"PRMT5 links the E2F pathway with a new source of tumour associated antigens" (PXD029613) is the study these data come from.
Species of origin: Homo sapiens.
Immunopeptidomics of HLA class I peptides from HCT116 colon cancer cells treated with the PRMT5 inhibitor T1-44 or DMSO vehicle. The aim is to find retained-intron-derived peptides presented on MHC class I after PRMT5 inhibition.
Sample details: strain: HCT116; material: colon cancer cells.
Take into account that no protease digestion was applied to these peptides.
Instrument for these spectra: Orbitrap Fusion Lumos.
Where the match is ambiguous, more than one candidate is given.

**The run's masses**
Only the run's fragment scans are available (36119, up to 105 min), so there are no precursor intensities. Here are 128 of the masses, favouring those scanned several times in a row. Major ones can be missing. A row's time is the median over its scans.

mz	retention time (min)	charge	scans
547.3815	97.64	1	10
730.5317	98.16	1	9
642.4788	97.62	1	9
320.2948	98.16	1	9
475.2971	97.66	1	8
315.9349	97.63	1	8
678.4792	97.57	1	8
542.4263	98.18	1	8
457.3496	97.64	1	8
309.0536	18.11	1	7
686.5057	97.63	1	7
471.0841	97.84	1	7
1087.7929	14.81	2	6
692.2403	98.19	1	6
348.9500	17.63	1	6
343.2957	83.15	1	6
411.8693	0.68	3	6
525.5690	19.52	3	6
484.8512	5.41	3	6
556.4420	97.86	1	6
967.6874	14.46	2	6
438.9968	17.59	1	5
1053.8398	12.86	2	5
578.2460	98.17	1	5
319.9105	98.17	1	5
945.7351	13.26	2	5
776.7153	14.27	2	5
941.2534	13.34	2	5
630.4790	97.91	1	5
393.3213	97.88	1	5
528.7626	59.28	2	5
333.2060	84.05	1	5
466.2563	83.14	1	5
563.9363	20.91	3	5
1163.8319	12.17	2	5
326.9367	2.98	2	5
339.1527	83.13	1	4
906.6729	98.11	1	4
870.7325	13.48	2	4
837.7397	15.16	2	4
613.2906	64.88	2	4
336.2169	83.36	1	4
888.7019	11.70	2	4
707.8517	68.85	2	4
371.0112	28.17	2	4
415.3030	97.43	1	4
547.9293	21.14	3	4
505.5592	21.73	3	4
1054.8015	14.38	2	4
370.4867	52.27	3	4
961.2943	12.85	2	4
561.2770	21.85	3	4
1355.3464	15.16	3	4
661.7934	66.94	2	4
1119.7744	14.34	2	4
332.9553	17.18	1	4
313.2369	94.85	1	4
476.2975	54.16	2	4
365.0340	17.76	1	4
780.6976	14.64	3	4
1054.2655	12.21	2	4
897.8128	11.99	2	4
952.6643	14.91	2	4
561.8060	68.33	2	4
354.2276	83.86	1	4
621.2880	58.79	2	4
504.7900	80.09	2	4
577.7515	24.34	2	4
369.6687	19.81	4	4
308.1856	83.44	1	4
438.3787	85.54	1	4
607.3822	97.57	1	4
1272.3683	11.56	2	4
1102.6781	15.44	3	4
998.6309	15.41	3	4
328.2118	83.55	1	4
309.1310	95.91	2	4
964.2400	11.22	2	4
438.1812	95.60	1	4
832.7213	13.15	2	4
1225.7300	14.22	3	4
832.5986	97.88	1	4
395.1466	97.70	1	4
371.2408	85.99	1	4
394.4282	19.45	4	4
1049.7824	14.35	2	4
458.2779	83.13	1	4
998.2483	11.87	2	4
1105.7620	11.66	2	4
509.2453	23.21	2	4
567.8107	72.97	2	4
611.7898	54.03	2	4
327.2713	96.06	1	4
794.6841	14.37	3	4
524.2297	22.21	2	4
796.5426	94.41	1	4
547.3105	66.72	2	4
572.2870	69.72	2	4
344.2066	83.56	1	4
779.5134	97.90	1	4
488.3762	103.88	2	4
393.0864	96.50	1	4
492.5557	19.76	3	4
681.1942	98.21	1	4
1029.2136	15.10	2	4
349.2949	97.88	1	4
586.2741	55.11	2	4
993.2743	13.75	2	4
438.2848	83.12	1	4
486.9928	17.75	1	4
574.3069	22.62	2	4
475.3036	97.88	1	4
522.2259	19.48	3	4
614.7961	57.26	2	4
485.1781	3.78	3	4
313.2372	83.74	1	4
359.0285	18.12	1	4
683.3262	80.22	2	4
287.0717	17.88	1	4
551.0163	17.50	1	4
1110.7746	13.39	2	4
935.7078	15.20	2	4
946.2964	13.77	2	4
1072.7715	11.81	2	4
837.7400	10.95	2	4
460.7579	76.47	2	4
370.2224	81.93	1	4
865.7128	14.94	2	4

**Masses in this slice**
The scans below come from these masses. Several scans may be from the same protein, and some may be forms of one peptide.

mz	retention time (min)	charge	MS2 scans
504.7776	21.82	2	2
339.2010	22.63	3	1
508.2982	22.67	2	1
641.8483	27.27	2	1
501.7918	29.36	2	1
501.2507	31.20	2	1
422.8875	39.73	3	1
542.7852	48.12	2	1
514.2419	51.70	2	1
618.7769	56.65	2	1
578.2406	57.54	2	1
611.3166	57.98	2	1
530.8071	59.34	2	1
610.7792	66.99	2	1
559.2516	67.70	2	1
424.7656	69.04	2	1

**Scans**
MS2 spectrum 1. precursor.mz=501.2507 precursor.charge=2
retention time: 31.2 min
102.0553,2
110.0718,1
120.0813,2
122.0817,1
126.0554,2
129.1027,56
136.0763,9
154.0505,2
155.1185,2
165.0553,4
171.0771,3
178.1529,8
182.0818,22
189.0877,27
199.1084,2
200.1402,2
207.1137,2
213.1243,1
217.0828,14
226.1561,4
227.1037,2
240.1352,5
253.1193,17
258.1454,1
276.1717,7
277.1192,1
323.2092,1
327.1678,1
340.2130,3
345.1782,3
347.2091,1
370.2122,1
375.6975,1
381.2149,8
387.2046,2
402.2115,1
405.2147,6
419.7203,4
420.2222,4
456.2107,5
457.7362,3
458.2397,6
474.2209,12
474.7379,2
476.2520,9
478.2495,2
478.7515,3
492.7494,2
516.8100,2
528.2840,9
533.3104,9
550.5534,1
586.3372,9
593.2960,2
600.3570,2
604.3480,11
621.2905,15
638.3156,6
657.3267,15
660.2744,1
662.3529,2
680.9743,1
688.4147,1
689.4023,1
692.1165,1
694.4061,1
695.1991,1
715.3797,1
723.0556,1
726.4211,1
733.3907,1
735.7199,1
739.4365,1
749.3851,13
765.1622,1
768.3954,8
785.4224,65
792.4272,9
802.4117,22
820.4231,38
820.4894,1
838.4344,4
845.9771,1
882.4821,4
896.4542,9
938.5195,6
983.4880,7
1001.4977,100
Peptide call: SEKEFKAY
Estimated confidence: 0.99
Peak labels: prec 1001.4977 | y6 785.4224 | b7 820.4231 | a2 189.0877 | b7-H2O 802.4117 | y1 182.0818 | y2 253.1193 | b5 621.2905 | y5 657.3267 | b2 217.0828 | b6 749.3851 | b4 474.2209 | y4 528.2840 | int. KEFK 533.3104 | a7 792.4272 | int. EFKA 476.2520 | y7-H2O 896.4542 | imm(Y) 136.0763 | y3 381.2149 | y6-NH3 768.3954 | int. FK 276.1717 | int. KEF 405.2147 | int. EK-H2O 240.1352 | b4-H2O 456.2107 | y7^2 457.7362 | b3 345.1782 | imm(F) 120.0813 | imm(E) 102.0553 | a5 593.2960 | int. KEF-H2O 387.2046 | int. KA 200.1402 | b3-H2O 327.1678 | int. EK 258.1454 | int. FKA 347.2091 | int. EF 277.1192

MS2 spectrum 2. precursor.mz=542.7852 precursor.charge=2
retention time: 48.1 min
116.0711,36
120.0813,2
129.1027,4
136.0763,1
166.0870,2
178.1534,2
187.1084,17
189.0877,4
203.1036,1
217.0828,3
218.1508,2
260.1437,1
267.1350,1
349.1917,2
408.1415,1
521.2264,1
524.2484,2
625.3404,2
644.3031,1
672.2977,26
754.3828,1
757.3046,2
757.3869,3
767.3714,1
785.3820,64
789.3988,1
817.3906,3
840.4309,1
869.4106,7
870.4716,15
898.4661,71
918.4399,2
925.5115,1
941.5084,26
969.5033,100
Peptide call: SESRPDILAP
Estimated confidence: 0.70
Close rivals: REQEELLAP [0.20]
More than one peptide fits the precursor and some of the fragments.
Peak labels (top candidate): b9 969.5033 | b8 898.4661 | b7 785.3820 | y1 116.0711 | b6 672.2977 | a9 941.5084 | y2 187.1084 | a8 870.4716 | a2 189.0877 | b2 217.0828 | a7 757.3869 | b7-H2O 767.3714 | a6 644.3031

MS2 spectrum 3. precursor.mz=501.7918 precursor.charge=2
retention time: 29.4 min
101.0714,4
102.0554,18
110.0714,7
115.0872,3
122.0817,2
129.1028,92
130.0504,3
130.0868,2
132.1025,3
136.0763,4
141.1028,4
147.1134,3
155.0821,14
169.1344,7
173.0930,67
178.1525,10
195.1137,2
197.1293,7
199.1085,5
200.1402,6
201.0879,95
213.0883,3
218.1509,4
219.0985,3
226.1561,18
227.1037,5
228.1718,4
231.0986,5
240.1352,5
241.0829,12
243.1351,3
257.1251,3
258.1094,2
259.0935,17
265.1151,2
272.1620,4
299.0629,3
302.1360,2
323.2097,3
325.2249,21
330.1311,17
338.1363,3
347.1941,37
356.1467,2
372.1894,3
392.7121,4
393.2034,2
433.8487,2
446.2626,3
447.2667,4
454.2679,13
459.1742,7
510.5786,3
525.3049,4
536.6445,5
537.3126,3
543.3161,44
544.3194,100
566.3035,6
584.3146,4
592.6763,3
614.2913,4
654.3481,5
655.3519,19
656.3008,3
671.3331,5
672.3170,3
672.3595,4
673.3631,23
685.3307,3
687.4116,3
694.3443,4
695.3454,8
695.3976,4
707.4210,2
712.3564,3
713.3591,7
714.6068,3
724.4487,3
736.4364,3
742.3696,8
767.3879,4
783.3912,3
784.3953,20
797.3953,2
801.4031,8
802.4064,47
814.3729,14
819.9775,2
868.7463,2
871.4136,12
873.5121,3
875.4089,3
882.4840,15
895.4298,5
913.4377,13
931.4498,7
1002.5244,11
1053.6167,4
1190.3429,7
Peptide call: no reliable match

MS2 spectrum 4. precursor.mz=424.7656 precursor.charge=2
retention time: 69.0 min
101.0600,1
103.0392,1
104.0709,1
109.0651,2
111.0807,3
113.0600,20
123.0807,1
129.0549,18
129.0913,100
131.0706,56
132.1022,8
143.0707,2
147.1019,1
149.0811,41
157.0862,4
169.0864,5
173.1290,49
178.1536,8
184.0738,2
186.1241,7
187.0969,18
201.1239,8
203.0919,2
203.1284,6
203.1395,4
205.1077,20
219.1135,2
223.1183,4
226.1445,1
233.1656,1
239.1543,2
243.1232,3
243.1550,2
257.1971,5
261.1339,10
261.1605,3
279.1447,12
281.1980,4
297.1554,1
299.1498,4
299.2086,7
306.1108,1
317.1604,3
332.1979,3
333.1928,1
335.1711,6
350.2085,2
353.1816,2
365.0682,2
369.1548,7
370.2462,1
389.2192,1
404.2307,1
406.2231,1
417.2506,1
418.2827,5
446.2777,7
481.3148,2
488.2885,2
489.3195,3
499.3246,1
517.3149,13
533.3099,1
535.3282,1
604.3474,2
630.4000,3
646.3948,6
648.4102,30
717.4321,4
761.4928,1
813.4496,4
Peptide call: SLGKIFAL
Estimated confidence: 0.99
Peak labels: a2 173.1290 | y6 648.4102 | y1 132.1022 | b2 201.1239 | int. GKIF 446.2777 | int. LGK 299.2086 | b6 646.3948 | b7 717.4321 | y2 203.1395 | y3-H2O 332.1979 | y3 350.2085 | b5-H2O 481.3148 | b5 499.3246 | y7 761.4928

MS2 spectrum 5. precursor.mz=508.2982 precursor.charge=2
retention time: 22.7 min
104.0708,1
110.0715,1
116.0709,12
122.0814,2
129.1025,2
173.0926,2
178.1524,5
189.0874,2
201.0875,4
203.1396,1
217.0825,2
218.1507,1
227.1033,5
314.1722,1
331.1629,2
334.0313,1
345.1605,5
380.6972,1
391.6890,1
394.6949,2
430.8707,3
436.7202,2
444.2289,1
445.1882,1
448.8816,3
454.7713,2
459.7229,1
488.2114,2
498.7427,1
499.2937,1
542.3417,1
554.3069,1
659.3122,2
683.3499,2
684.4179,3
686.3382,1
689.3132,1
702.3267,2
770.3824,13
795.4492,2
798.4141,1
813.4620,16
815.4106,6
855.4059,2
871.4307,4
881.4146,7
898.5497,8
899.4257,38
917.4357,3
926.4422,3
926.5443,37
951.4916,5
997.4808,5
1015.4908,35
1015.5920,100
Peptide call: REKKAAELA
Estimated confidence: 0.50
Close rivals: EAKRKAELA [0.40]
More than one peptide fits the precursor and some of the fragments.
Peak labels (top candidate): prec 1015.5920 | b8 926.5443 | b7 813.4620 | a8 898.5497 | b6 684.4179 | b7-H2O 795.4492 | b8-H2O^2 454.7713 | prec-H2O^2 499.2937 | y2 203.1396 | b4 542.3417 | y3-H2O 314.1722
Probably co-isolated: SEDRPGKEP (2+, m/z 507.75): y1 116.0709 | b2 217.0825 | b4 488.2114 | b7 770.3824 | y7 798.4141 | b8 899.4257

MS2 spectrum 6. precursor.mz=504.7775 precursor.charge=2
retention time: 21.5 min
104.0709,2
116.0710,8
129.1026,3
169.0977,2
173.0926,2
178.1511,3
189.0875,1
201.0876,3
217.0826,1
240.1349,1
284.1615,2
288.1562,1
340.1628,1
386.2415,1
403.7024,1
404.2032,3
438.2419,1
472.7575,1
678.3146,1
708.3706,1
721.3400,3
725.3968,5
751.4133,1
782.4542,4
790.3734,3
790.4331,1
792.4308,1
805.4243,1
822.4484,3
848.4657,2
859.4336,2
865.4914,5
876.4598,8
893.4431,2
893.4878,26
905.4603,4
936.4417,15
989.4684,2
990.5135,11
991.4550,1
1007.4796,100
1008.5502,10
Peptide call: KEKPNQPAP
Estimated confidence: 0.99
Peak labels: b8 893.4878 | prec 1008.5502 | y1 116.0710 | b8-NH3 876.4598 | b6 725.3968 | a8 865.4914 | b7 822.4484 | y3 284.1615 | y2-H2O 169.0977 | b2-H2O 240.1349 | y7 751.4133 | b3 386.2415 | b6-NH3 708.3706 | b8-H2O^2 438.2419 | b7-NH3 805.4243 | int. PNQ 340.1628

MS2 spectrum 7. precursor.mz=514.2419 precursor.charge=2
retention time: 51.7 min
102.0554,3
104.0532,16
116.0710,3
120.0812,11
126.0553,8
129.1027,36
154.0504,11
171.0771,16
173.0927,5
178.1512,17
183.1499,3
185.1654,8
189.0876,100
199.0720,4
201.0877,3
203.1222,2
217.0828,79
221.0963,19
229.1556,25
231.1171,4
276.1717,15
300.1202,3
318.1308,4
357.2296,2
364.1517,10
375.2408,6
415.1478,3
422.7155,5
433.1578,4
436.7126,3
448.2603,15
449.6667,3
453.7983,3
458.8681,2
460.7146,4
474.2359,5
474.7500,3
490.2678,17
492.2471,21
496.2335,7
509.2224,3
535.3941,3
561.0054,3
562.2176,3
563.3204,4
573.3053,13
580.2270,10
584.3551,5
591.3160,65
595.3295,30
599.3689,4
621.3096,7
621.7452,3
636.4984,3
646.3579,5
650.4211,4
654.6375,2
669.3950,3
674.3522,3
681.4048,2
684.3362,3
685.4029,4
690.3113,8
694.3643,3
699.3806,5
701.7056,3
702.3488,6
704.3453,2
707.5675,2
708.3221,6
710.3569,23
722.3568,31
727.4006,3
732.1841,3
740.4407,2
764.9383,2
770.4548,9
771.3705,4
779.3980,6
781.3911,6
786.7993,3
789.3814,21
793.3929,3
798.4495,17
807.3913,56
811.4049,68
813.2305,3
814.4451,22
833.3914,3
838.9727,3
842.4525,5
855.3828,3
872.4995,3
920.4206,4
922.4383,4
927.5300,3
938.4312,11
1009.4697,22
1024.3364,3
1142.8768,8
Peptide call: SETDFKVMA
Estimated confidence: 0.99
Peak labels: a2 189.0876 | b2 217.0828 | y7 811.4049 | b7 807.3913 | y5 595.3295 | y6 710.3569 | int. TDFK 492.2471 | b7-H2O 789.3814 | y2 221.0963 | int. DFKV 490.2678 | imm(M) 104.0532 | int. FK 276.1717 | y4 448.2603 | imm(F) 120.0812 | b8 938.4312 | int. TDF 364.1517 | b5 580.2270 | b6-H2O 690.3113 | b6 708.3221 | int. FKV 375.2408 | a7 779.3980 | b2-H2O 199.0720 | b3 318.1308 | b8-H2O^2 460.7146 | y8-H2O 922.4383 | b4 433.1578 | int. VM 231.1171 | b8-H2O 920.4206 | b5-H2O 562.2176 | b3-H2O 300.1202 | b4-H2O 415.1478 | y7-H2O 793.3929 | imm(E) 102.0554 | int. VM-CO 203.1222

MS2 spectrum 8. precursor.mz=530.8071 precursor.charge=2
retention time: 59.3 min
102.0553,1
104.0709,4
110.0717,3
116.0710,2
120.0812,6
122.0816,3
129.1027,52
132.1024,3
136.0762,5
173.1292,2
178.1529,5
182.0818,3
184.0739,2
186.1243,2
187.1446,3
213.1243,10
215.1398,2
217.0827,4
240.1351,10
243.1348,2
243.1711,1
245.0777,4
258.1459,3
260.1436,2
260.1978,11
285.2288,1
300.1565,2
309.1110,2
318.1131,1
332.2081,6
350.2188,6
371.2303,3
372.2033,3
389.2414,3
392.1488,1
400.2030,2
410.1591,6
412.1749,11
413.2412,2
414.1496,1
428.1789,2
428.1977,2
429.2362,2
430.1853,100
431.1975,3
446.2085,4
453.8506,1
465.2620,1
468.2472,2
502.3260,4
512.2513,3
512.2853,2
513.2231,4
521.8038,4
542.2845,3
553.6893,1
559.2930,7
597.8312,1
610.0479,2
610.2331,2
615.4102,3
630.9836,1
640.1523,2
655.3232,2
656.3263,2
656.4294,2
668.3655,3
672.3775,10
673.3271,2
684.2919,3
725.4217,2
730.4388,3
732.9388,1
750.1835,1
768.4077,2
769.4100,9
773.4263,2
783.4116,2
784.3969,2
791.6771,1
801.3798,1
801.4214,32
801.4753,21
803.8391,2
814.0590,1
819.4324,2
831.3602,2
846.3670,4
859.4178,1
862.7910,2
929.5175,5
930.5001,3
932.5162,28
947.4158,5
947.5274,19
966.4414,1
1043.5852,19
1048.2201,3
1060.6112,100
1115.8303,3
Peptide call: KMADILEKI
Estimated confidence: 0.99
Peak labels: prec 1060.6112 | b7 801.4214 | y8 932.5162 | y7 801.4753 | y2 260.1978 | b6 672.3775 | b5 559.2930 | b8 929.5175 | y4 502.3260 | b4 446.2085 | prec-H2O^2 521.8038 | y5 615.4102 | y6 730.4388 | y1 132.1024 | int. MADI 431.1975 | y3-H2O 371.2303 | y3 389.2414 | int. ADIL 413.2412 | b2 260.1436 | b7-H2O 783.4116 | a7 773.4263 | b7-NH3 784.3969 | int. ADI 300.1565 | b4-H2O 428.1977 | imm(E) 102.0553 | y2-NH3 243.1711 | int. MAD 318.1131 | b8^2 465.2620

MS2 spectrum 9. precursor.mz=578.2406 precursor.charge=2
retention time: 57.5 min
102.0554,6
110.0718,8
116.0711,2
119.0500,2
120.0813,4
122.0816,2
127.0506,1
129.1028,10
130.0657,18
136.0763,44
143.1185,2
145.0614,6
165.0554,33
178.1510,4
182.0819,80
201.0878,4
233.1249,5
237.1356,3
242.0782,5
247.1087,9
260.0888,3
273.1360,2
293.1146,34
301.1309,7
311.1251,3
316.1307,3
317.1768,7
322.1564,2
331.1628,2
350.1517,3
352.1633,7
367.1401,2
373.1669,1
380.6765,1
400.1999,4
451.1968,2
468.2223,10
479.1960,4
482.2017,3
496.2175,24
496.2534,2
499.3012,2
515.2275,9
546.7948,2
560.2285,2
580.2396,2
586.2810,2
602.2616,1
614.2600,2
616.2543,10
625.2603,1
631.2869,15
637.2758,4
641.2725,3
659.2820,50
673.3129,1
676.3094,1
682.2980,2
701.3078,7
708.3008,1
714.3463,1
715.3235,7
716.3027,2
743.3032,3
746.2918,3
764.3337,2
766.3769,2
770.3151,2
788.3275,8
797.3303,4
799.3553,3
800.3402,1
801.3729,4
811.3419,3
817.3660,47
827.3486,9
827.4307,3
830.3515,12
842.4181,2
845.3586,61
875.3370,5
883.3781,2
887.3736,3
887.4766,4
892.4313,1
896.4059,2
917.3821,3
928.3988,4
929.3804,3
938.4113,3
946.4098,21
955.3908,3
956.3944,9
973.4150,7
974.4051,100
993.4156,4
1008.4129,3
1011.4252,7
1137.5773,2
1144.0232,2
Peptide call: GSDVHYWEY
Estimated confidence: 0.99
Peak labels: b8 974.4051 | y1 182.0819 | b7 845.3586 | b6 659.2820 | a7 817.3660 | imm(Y) 136.0763 | y2-H2O 293.1146 | b5 496.2175 | a8 946.4098 | a6 631.2869 | a5 468.2223 | int. HYWE 616.2543 | b7-H2O 827.3486 | int. DVHY 515.2275 | b8-H2O 956.3944 | imm(H) 110.0718 | y7 1011.4252 | int. DVH 352.1633 | int. HY 301.1309 | b2 145.0614 | imm(E) 102.0554 | b3-H2O 242.0782 | int. VHY 400.1999 | y7-H2O 993.4156 | y5 797.3303 | y3-H2O 479.1960 | b6-H2O 641.2725 | b3 260.0888 | int. YW 350.1517 | int. VH 237.1356 | y2 311.1251 | int. WE 316.1307 | y6 896.4059 | int. VHYW 586.2810 | int. YW-CO 322.1564 | int. HY-CO 273.1360 | b2-H2O 127.0506

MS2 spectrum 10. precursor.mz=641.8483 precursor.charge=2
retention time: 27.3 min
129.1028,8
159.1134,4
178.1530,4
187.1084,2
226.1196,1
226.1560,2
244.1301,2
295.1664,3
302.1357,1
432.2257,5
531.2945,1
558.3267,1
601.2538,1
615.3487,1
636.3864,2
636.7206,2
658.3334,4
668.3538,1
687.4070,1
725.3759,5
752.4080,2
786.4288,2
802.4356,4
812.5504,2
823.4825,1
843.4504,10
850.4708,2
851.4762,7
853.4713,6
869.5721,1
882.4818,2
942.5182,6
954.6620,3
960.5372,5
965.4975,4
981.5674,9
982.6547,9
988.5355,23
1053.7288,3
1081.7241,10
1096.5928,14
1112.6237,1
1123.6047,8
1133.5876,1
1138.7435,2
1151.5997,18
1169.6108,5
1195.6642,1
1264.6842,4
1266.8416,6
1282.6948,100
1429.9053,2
Peptide call: SVDKKGHVHYL
Estimated confidence: 0.99
Peak labels: prec 1282.6948 | b9 988.5355 | b10 1151.5997 | y9 1096.5928 | y8 981.5674 | a10 1123.6047 | b8 851.4762 | y7 853.4713 | a9 960.5372 | y6 725.3759 | y3 432.2257 | a2 159.1134 | y2 295.1664 | b7 752.4080 | b2 187.1084 | b5 558.3267 | b10-H2O 1133.5876 | b3 302.1357 | y10 1195.6642 | a8 823.4825 | y4 531.2945 | b6 615.3487 | y5 668.3538

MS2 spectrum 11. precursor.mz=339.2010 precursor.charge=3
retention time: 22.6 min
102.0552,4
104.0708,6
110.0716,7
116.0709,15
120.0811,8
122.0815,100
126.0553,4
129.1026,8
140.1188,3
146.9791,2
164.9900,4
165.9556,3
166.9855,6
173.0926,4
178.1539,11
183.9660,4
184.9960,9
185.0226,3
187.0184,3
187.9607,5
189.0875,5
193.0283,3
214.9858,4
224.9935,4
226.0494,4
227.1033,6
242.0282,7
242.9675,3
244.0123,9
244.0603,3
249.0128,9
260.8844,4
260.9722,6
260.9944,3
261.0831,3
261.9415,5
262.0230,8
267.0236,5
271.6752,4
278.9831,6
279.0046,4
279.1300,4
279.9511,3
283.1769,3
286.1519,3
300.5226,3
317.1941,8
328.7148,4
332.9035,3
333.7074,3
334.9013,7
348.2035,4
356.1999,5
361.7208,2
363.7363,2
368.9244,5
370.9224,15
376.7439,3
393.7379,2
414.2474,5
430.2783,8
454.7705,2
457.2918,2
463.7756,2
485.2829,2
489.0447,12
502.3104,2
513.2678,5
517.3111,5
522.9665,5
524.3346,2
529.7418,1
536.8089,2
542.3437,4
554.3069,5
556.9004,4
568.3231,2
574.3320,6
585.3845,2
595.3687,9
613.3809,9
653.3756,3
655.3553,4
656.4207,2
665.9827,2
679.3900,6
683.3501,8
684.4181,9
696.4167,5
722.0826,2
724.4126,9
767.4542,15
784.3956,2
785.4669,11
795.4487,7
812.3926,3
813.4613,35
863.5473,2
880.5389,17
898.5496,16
Peptide call: REKKAAELA
Estimated confidence: 0.90
Peak labels: b7 813.4613 | a7 785.4669 | b6 684.4181 | b5-H2O 595.3687 | b5 613.3809 | b7-H2O 795.4487 | b3 414.2474 | imm(E) 102.0552 | b4^2 271.6752 | b4 542.3437 | b2 286.1519 | b6-H2O^2 333.7074 | b8^2 463.7756 | a5 585.3845 | a6 656.4207 | b8-H2O^2 454.7705 | b4-H2O 524.3346

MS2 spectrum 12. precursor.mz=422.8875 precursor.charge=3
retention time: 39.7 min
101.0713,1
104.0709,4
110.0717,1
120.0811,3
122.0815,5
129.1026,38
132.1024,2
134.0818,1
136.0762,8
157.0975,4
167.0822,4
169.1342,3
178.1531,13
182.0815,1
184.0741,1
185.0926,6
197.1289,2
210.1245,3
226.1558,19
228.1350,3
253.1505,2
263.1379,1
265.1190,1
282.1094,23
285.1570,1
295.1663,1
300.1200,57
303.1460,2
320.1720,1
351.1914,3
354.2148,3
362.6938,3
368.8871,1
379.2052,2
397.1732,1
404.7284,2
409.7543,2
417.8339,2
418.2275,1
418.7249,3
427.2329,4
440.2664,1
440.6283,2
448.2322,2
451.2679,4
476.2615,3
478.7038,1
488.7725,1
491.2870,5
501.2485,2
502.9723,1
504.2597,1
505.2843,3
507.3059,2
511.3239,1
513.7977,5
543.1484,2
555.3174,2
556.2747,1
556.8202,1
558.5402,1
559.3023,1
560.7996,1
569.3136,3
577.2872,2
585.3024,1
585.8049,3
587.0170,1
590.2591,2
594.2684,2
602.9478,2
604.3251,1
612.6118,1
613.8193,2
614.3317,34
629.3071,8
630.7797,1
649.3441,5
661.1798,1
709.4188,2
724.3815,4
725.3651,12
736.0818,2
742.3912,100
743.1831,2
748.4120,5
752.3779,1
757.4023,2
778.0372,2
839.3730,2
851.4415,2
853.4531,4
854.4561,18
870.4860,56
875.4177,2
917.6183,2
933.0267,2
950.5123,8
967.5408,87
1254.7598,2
Peptide call: PSDPKQYRYI
Estimated confidence: 0.99
Peak labels: y5 742.3912 | y7 967.5408 | b3 300.1200 | y6 870.4860 | y4 614.3317 | b3-H2O 282.1094 | int. PK 226.1558 | y5-NH3 725.3651 | imm(Y) 136.0762 | y7-NH3 950.5123 | b2 185.0926 | y6-NH3^2 427.2329 | y6-NH3 853.4531 | b2-H2O 167.0822 | y3 451.2679 | a2 157.0975 | int. PKQ 354.2148 | int. QYR 448.2322 | y1 132.1024 | y2 295.1663 | b4 397.1732 | imm(Q) 101.0713 | y9^2 585.3024 | int. YR 320.1720 | b5^2 263.1379

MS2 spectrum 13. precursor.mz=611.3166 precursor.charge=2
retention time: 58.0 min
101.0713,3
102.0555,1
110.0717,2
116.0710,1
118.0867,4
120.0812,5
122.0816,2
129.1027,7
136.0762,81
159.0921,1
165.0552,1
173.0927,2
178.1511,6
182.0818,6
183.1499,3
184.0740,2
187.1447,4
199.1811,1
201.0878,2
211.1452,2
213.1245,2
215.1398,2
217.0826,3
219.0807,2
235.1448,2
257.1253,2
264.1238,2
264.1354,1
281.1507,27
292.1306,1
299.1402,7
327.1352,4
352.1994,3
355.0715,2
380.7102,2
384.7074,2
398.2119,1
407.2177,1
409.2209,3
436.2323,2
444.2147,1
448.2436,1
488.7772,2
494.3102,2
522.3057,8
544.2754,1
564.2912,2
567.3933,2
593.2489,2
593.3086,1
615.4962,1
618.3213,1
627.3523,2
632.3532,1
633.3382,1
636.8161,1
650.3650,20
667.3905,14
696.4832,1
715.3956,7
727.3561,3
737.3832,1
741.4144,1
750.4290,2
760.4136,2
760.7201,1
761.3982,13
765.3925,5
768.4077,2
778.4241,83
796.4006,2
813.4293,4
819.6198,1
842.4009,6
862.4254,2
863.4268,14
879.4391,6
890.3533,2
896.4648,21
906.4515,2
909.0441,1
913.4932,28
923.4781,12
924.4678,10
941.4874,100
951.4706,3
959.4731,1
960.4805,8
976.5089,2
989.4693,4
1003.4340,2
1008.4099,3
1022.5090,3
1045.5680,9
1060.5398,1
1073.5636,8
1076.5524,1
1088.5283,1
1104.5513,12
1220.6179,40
Peptide call: TLHGLQQYYV
Estimated confidence: 0.99
Peak labels: b8 941.4874 | b7 778.4241 | imm(Y) 136.0762 | a8 913.4932 | y2 281.1507 | b6 650.3650 | b7-NH3 761.3982 | b9 1104.5513 | b8-H2O 923.4781 | b8-NH3 924.4678 | b5 522.3057 | int. YY-CO 299.1402 | y1 118.0867 | int. YY 327.1352 | a2 187.1447 | b4 409.2209 | b3 352.1994 | imm(Q) 101.0713 | imm(H) 110.0717 | b2 215.1398 | a5 494.3102 | b7-H2O^2 380.7102 | a7 750.4290 | int. QQ 257.1253 | b7-H2O 760.4136 | int. HGLQ 436.2323 | y3 444.2147 | int. QY 292.1306 | b6-H2O 632.3532 | a9 1076.5524 | b6-NH3 633.3382 | int. QY-CO 264.1354

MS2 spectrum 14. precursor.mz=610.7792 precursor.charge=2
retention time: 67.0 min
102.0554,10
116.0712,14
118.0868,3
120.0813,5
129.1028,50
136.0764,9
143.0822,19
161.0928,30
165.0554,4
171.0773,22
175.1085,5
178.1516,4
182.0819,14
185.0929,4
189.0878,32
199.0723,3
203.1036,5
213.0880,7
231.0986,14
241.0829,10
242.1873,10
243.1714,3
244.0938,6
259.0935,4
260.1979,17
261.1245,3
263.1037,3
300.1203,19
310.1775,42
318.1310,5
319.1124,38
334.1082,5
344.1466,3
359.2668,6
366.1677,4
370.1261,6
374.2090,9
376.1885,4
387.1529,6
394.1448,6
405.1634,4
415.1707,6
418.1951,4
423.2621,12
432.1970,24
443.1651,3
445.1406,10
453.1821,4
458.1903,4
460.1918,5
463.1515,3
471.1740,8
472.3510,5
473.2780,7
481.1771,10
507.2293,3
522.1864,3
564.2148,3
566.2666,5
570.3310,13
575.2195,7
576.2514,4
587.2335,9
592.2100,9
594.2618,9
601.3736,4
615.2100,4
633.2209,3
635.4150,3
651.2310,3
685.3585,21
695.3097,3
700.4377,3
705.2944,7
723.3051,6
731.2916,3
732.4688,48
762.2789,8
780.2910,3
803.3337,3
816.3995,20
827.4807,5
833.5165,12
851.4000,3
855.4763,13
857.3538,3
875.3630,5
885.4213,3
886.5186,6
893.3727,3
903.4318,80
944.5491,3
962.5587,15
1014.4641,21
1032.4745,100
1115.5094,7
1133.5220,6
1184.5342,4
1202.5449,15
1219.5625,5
Peptide call: STESMDFLKY
Estimated confidence: 0.99
Peak labels: y8 1032.4745 | y7 903.4318 | y2 310.1775 | b2 189.0878 | a2 161.0928 | b2-H2O 171.0773 | y5 685.3585 | y8-H2O 1014.4641 | y6 816.3995 | b3-H2O 300.1203 | int. TE 231.0986 | y1 182.0819 | y4 570.3310 | y3 423.2621 | imm(E) 102.0554 | int. LK 242.1873 | int. SMDF 481.1771 | imm(Y) 136.0764 | int. TE-H2O 213.0880 | y9-H2O 1115.5094 | int. MDF 394.1448 | b4-H2O 387.1529 | y9 1133.5220 | int. TE-CO 203.1036 | b3 318.1310 | int. SMD 334.1082 | imm(F) 120.0813 | b4 405.1634 | int. DFL 376.1885 | b7-H2O 780.2910 | b6 651.2310 | int. MDFL 507.2293 | b8-H2O 893.3727 | b6-H2O 633.2209 | int. DF 263.1037 | y7-H2O 885.4213 | int. ESMD 463.1515

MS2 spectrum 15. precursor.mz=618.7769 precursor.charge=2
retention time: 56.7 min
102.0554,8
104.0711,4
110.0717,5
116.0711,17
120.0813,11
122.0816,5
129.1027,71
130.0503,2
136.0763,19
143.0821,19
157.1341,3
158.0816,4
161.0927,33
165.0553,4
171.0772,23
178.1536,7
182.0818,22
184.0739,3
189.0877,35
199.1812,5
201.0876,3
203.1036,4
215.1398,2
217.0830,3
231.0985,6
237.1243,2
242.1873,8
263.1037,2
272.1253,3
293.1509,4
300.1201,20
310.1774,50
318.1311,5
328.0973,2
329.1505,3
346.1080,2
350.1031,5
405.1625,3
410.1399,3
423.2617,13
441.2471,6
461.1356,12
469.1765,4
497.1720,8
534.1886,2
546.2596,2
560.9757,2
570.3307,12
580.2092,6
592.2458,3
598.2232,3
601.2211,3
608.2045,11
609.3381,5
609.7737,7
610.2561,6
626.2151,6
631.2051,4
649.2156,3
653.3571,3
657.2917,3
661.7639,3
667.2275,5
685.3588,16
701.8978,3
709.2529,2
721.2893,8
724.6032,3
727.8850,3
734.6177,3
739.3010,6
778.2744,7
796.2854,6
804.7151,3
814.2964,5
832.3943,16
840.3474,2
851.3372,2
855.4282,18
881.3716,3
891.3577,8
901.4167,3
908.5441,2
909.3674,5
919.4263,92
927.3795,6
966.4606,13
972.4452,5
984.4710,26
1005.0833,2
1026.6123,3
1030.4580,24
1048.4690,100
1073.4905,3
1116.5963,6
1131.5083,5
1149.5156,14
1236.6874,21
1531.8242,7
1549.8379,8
Against scan 14, the neutral mass is about 16.00 Da heavier. Shared peaks include that scan's b2, b3, b4, y1, y2, y3, y4 and y5. Shifted by that mass: that scan's b6 to 667.2275, y6 to 832.3943, y7 to 919.4263, y8 to 1048.4690, y9 to 1149.5156.
Peptide call: STESM[Oxidation]DFLKY
Estimated confidence: 0.99
Peak labels: y8 1048.4690 | y7 919.4263 | y2 310.1774 | b2 189.0877 | a2 161.0927 | y8-CH4SO 984.4710 | y8-H2O 1030.4580 | b2-H2O 171.0772 | y1 182.0818 | b3-H2O 300.1201 | imm(Y) 136.0763 | y7-CH4SO 855.4282 | y6 832.3943 | y5 685.3588 | y9 1149.5156 | y3 423.2617 | y4 570.3307 | imm(F) 120.0813 | imm(E) 102.0554 | int. LK 242.1873 | int. SM[Oxidation]DF 497.1720 | prec-H2O^2 609.7737 | b7-H2O 796.2854 | b8 927.3795 | int. TE 231.0985 | b8-H2O 909.3674 | int. SM[Oxidation]D 350.1031 | b3 318.1311 | b6 667.2275 | y9-H2O 1131.5083 | b7 814.2964 | int. TE-CO 203.1036 | y2-NH3 293.1509 | b6-H2O 649.2156 | y7-H2O 901.4167 | b4 405.1625 | int. M[Oxidation]DF 410.1399 | int. ES 217.0830 | int. DF 263.1037 | b5-H2O 534.1886

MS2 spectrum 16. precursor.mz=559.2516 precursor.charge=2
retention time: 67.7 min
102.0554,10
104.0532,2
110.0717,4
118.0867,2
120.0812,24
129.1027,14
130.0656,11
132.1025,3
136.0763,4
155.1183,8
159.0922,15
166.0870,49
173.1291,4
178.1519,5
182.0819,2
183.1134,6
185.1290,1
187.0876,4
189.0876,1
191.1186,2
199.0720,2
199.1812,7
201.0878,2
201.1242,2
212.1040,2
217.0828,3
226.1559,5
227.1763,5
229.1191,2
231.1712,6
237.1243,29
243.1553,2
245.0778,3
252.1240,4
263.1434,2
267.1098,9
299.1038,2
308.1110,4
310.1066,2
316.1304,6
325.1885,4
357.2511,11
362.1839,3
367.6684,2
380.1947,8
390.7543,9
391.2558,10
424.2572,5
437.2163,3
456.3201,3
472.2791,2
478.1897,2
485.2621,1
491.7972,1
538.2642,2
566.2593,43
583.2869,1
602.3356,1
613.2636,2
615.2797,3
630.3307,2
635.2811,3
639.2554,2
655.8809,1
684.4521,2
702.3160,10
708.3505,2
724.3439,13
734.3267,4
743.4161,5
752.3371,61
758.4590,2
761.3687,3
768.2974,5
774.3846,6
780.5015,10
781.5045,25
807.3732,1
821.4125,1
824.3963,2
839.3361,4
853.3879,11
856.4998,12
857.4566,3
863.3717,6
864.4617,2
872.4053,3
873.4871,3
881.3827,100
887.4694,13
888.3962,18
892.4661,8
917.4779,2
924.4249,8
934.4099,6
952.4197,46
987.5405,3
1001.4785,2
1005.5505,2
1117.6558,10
Peptide call: HEIGEWEAF
Estimated confidence: 0.99
Peak labels: b7 881.3827 | b6 752.3371 | y1 166.0870 | b8 952.4197 | b5 566.2593 | y2 237.1243 | imm(F) 120.0812 | imm(W) 159.0922 | a6 724.3439 | a7 853.3879 | imm(E) 102.0554 | b2 267.1098 | a8 924.4249 | b3 380.1947 | b7-H2O 863.3717 | int. EW 316.1304 | b8-H2O 934.4099 | imm(H) 110.0717 | b6-H2O 734.3267 | b3-H2O 362.1839 | b4 437.2163 | a5 538.2642 | int. EA 201.0878 | b6-H2O^2 367.6684

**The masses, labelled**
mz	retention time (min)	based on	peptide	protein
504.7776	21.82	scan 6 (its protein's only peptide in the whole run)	KEKPNQPAP	UBXN6 (rests on one peptide)
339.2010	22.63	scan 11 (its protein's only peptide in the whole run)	REKKAAELA	NDUFB7 (rests on one peptide)
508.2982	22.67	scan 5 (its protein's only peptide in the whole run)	REKKAAELA (uncertain)	NDUFB7, if the peptide is right (rests on one peptide)
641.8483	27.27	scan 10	SVDKKGHVHYL	CHD4
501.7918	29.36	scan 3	no label	-
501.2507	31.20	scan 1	SEKEFKAY	CHD4
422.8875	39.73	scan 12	PSDPKQYRYI	NRDC
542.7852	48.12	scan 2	SESRPDILAP (uncertain)	-
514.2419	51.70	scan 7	SETDFKVMA	WTAP
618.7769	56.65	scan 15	STESM[Oxidation]DFLKY	NRDC
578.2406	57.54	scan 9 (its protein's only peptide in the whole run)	GSDVHYWEY	SORD (rests on one peptide)
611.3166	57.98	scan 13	TLHGLQQYYV	DDX39A (or a close relative)
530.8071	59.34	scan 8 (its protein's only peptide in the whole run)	KMADILEKI	GRAMD4 (rests on one peptide)
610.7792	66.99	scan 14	STESMDFLKY	NRDC
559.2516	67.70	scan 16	HEIGEWEAF	RASSF3
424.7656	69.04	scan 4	SLGKIFAL	SLC26A6

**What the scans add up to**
- Scans 1 and 10: 2 peptides of Chromodomain-helicase-DNA-binding protein 4 (CHD4, Q14839). These scans cover residues 631-641 and 1452-1459 of its 1912 residues.
- Scans 12, 14 and 15: 2 peptides of Nardilysin (NRDC, O43847). These scans cover residues 107-116 and 867-876 of its 1151 residues.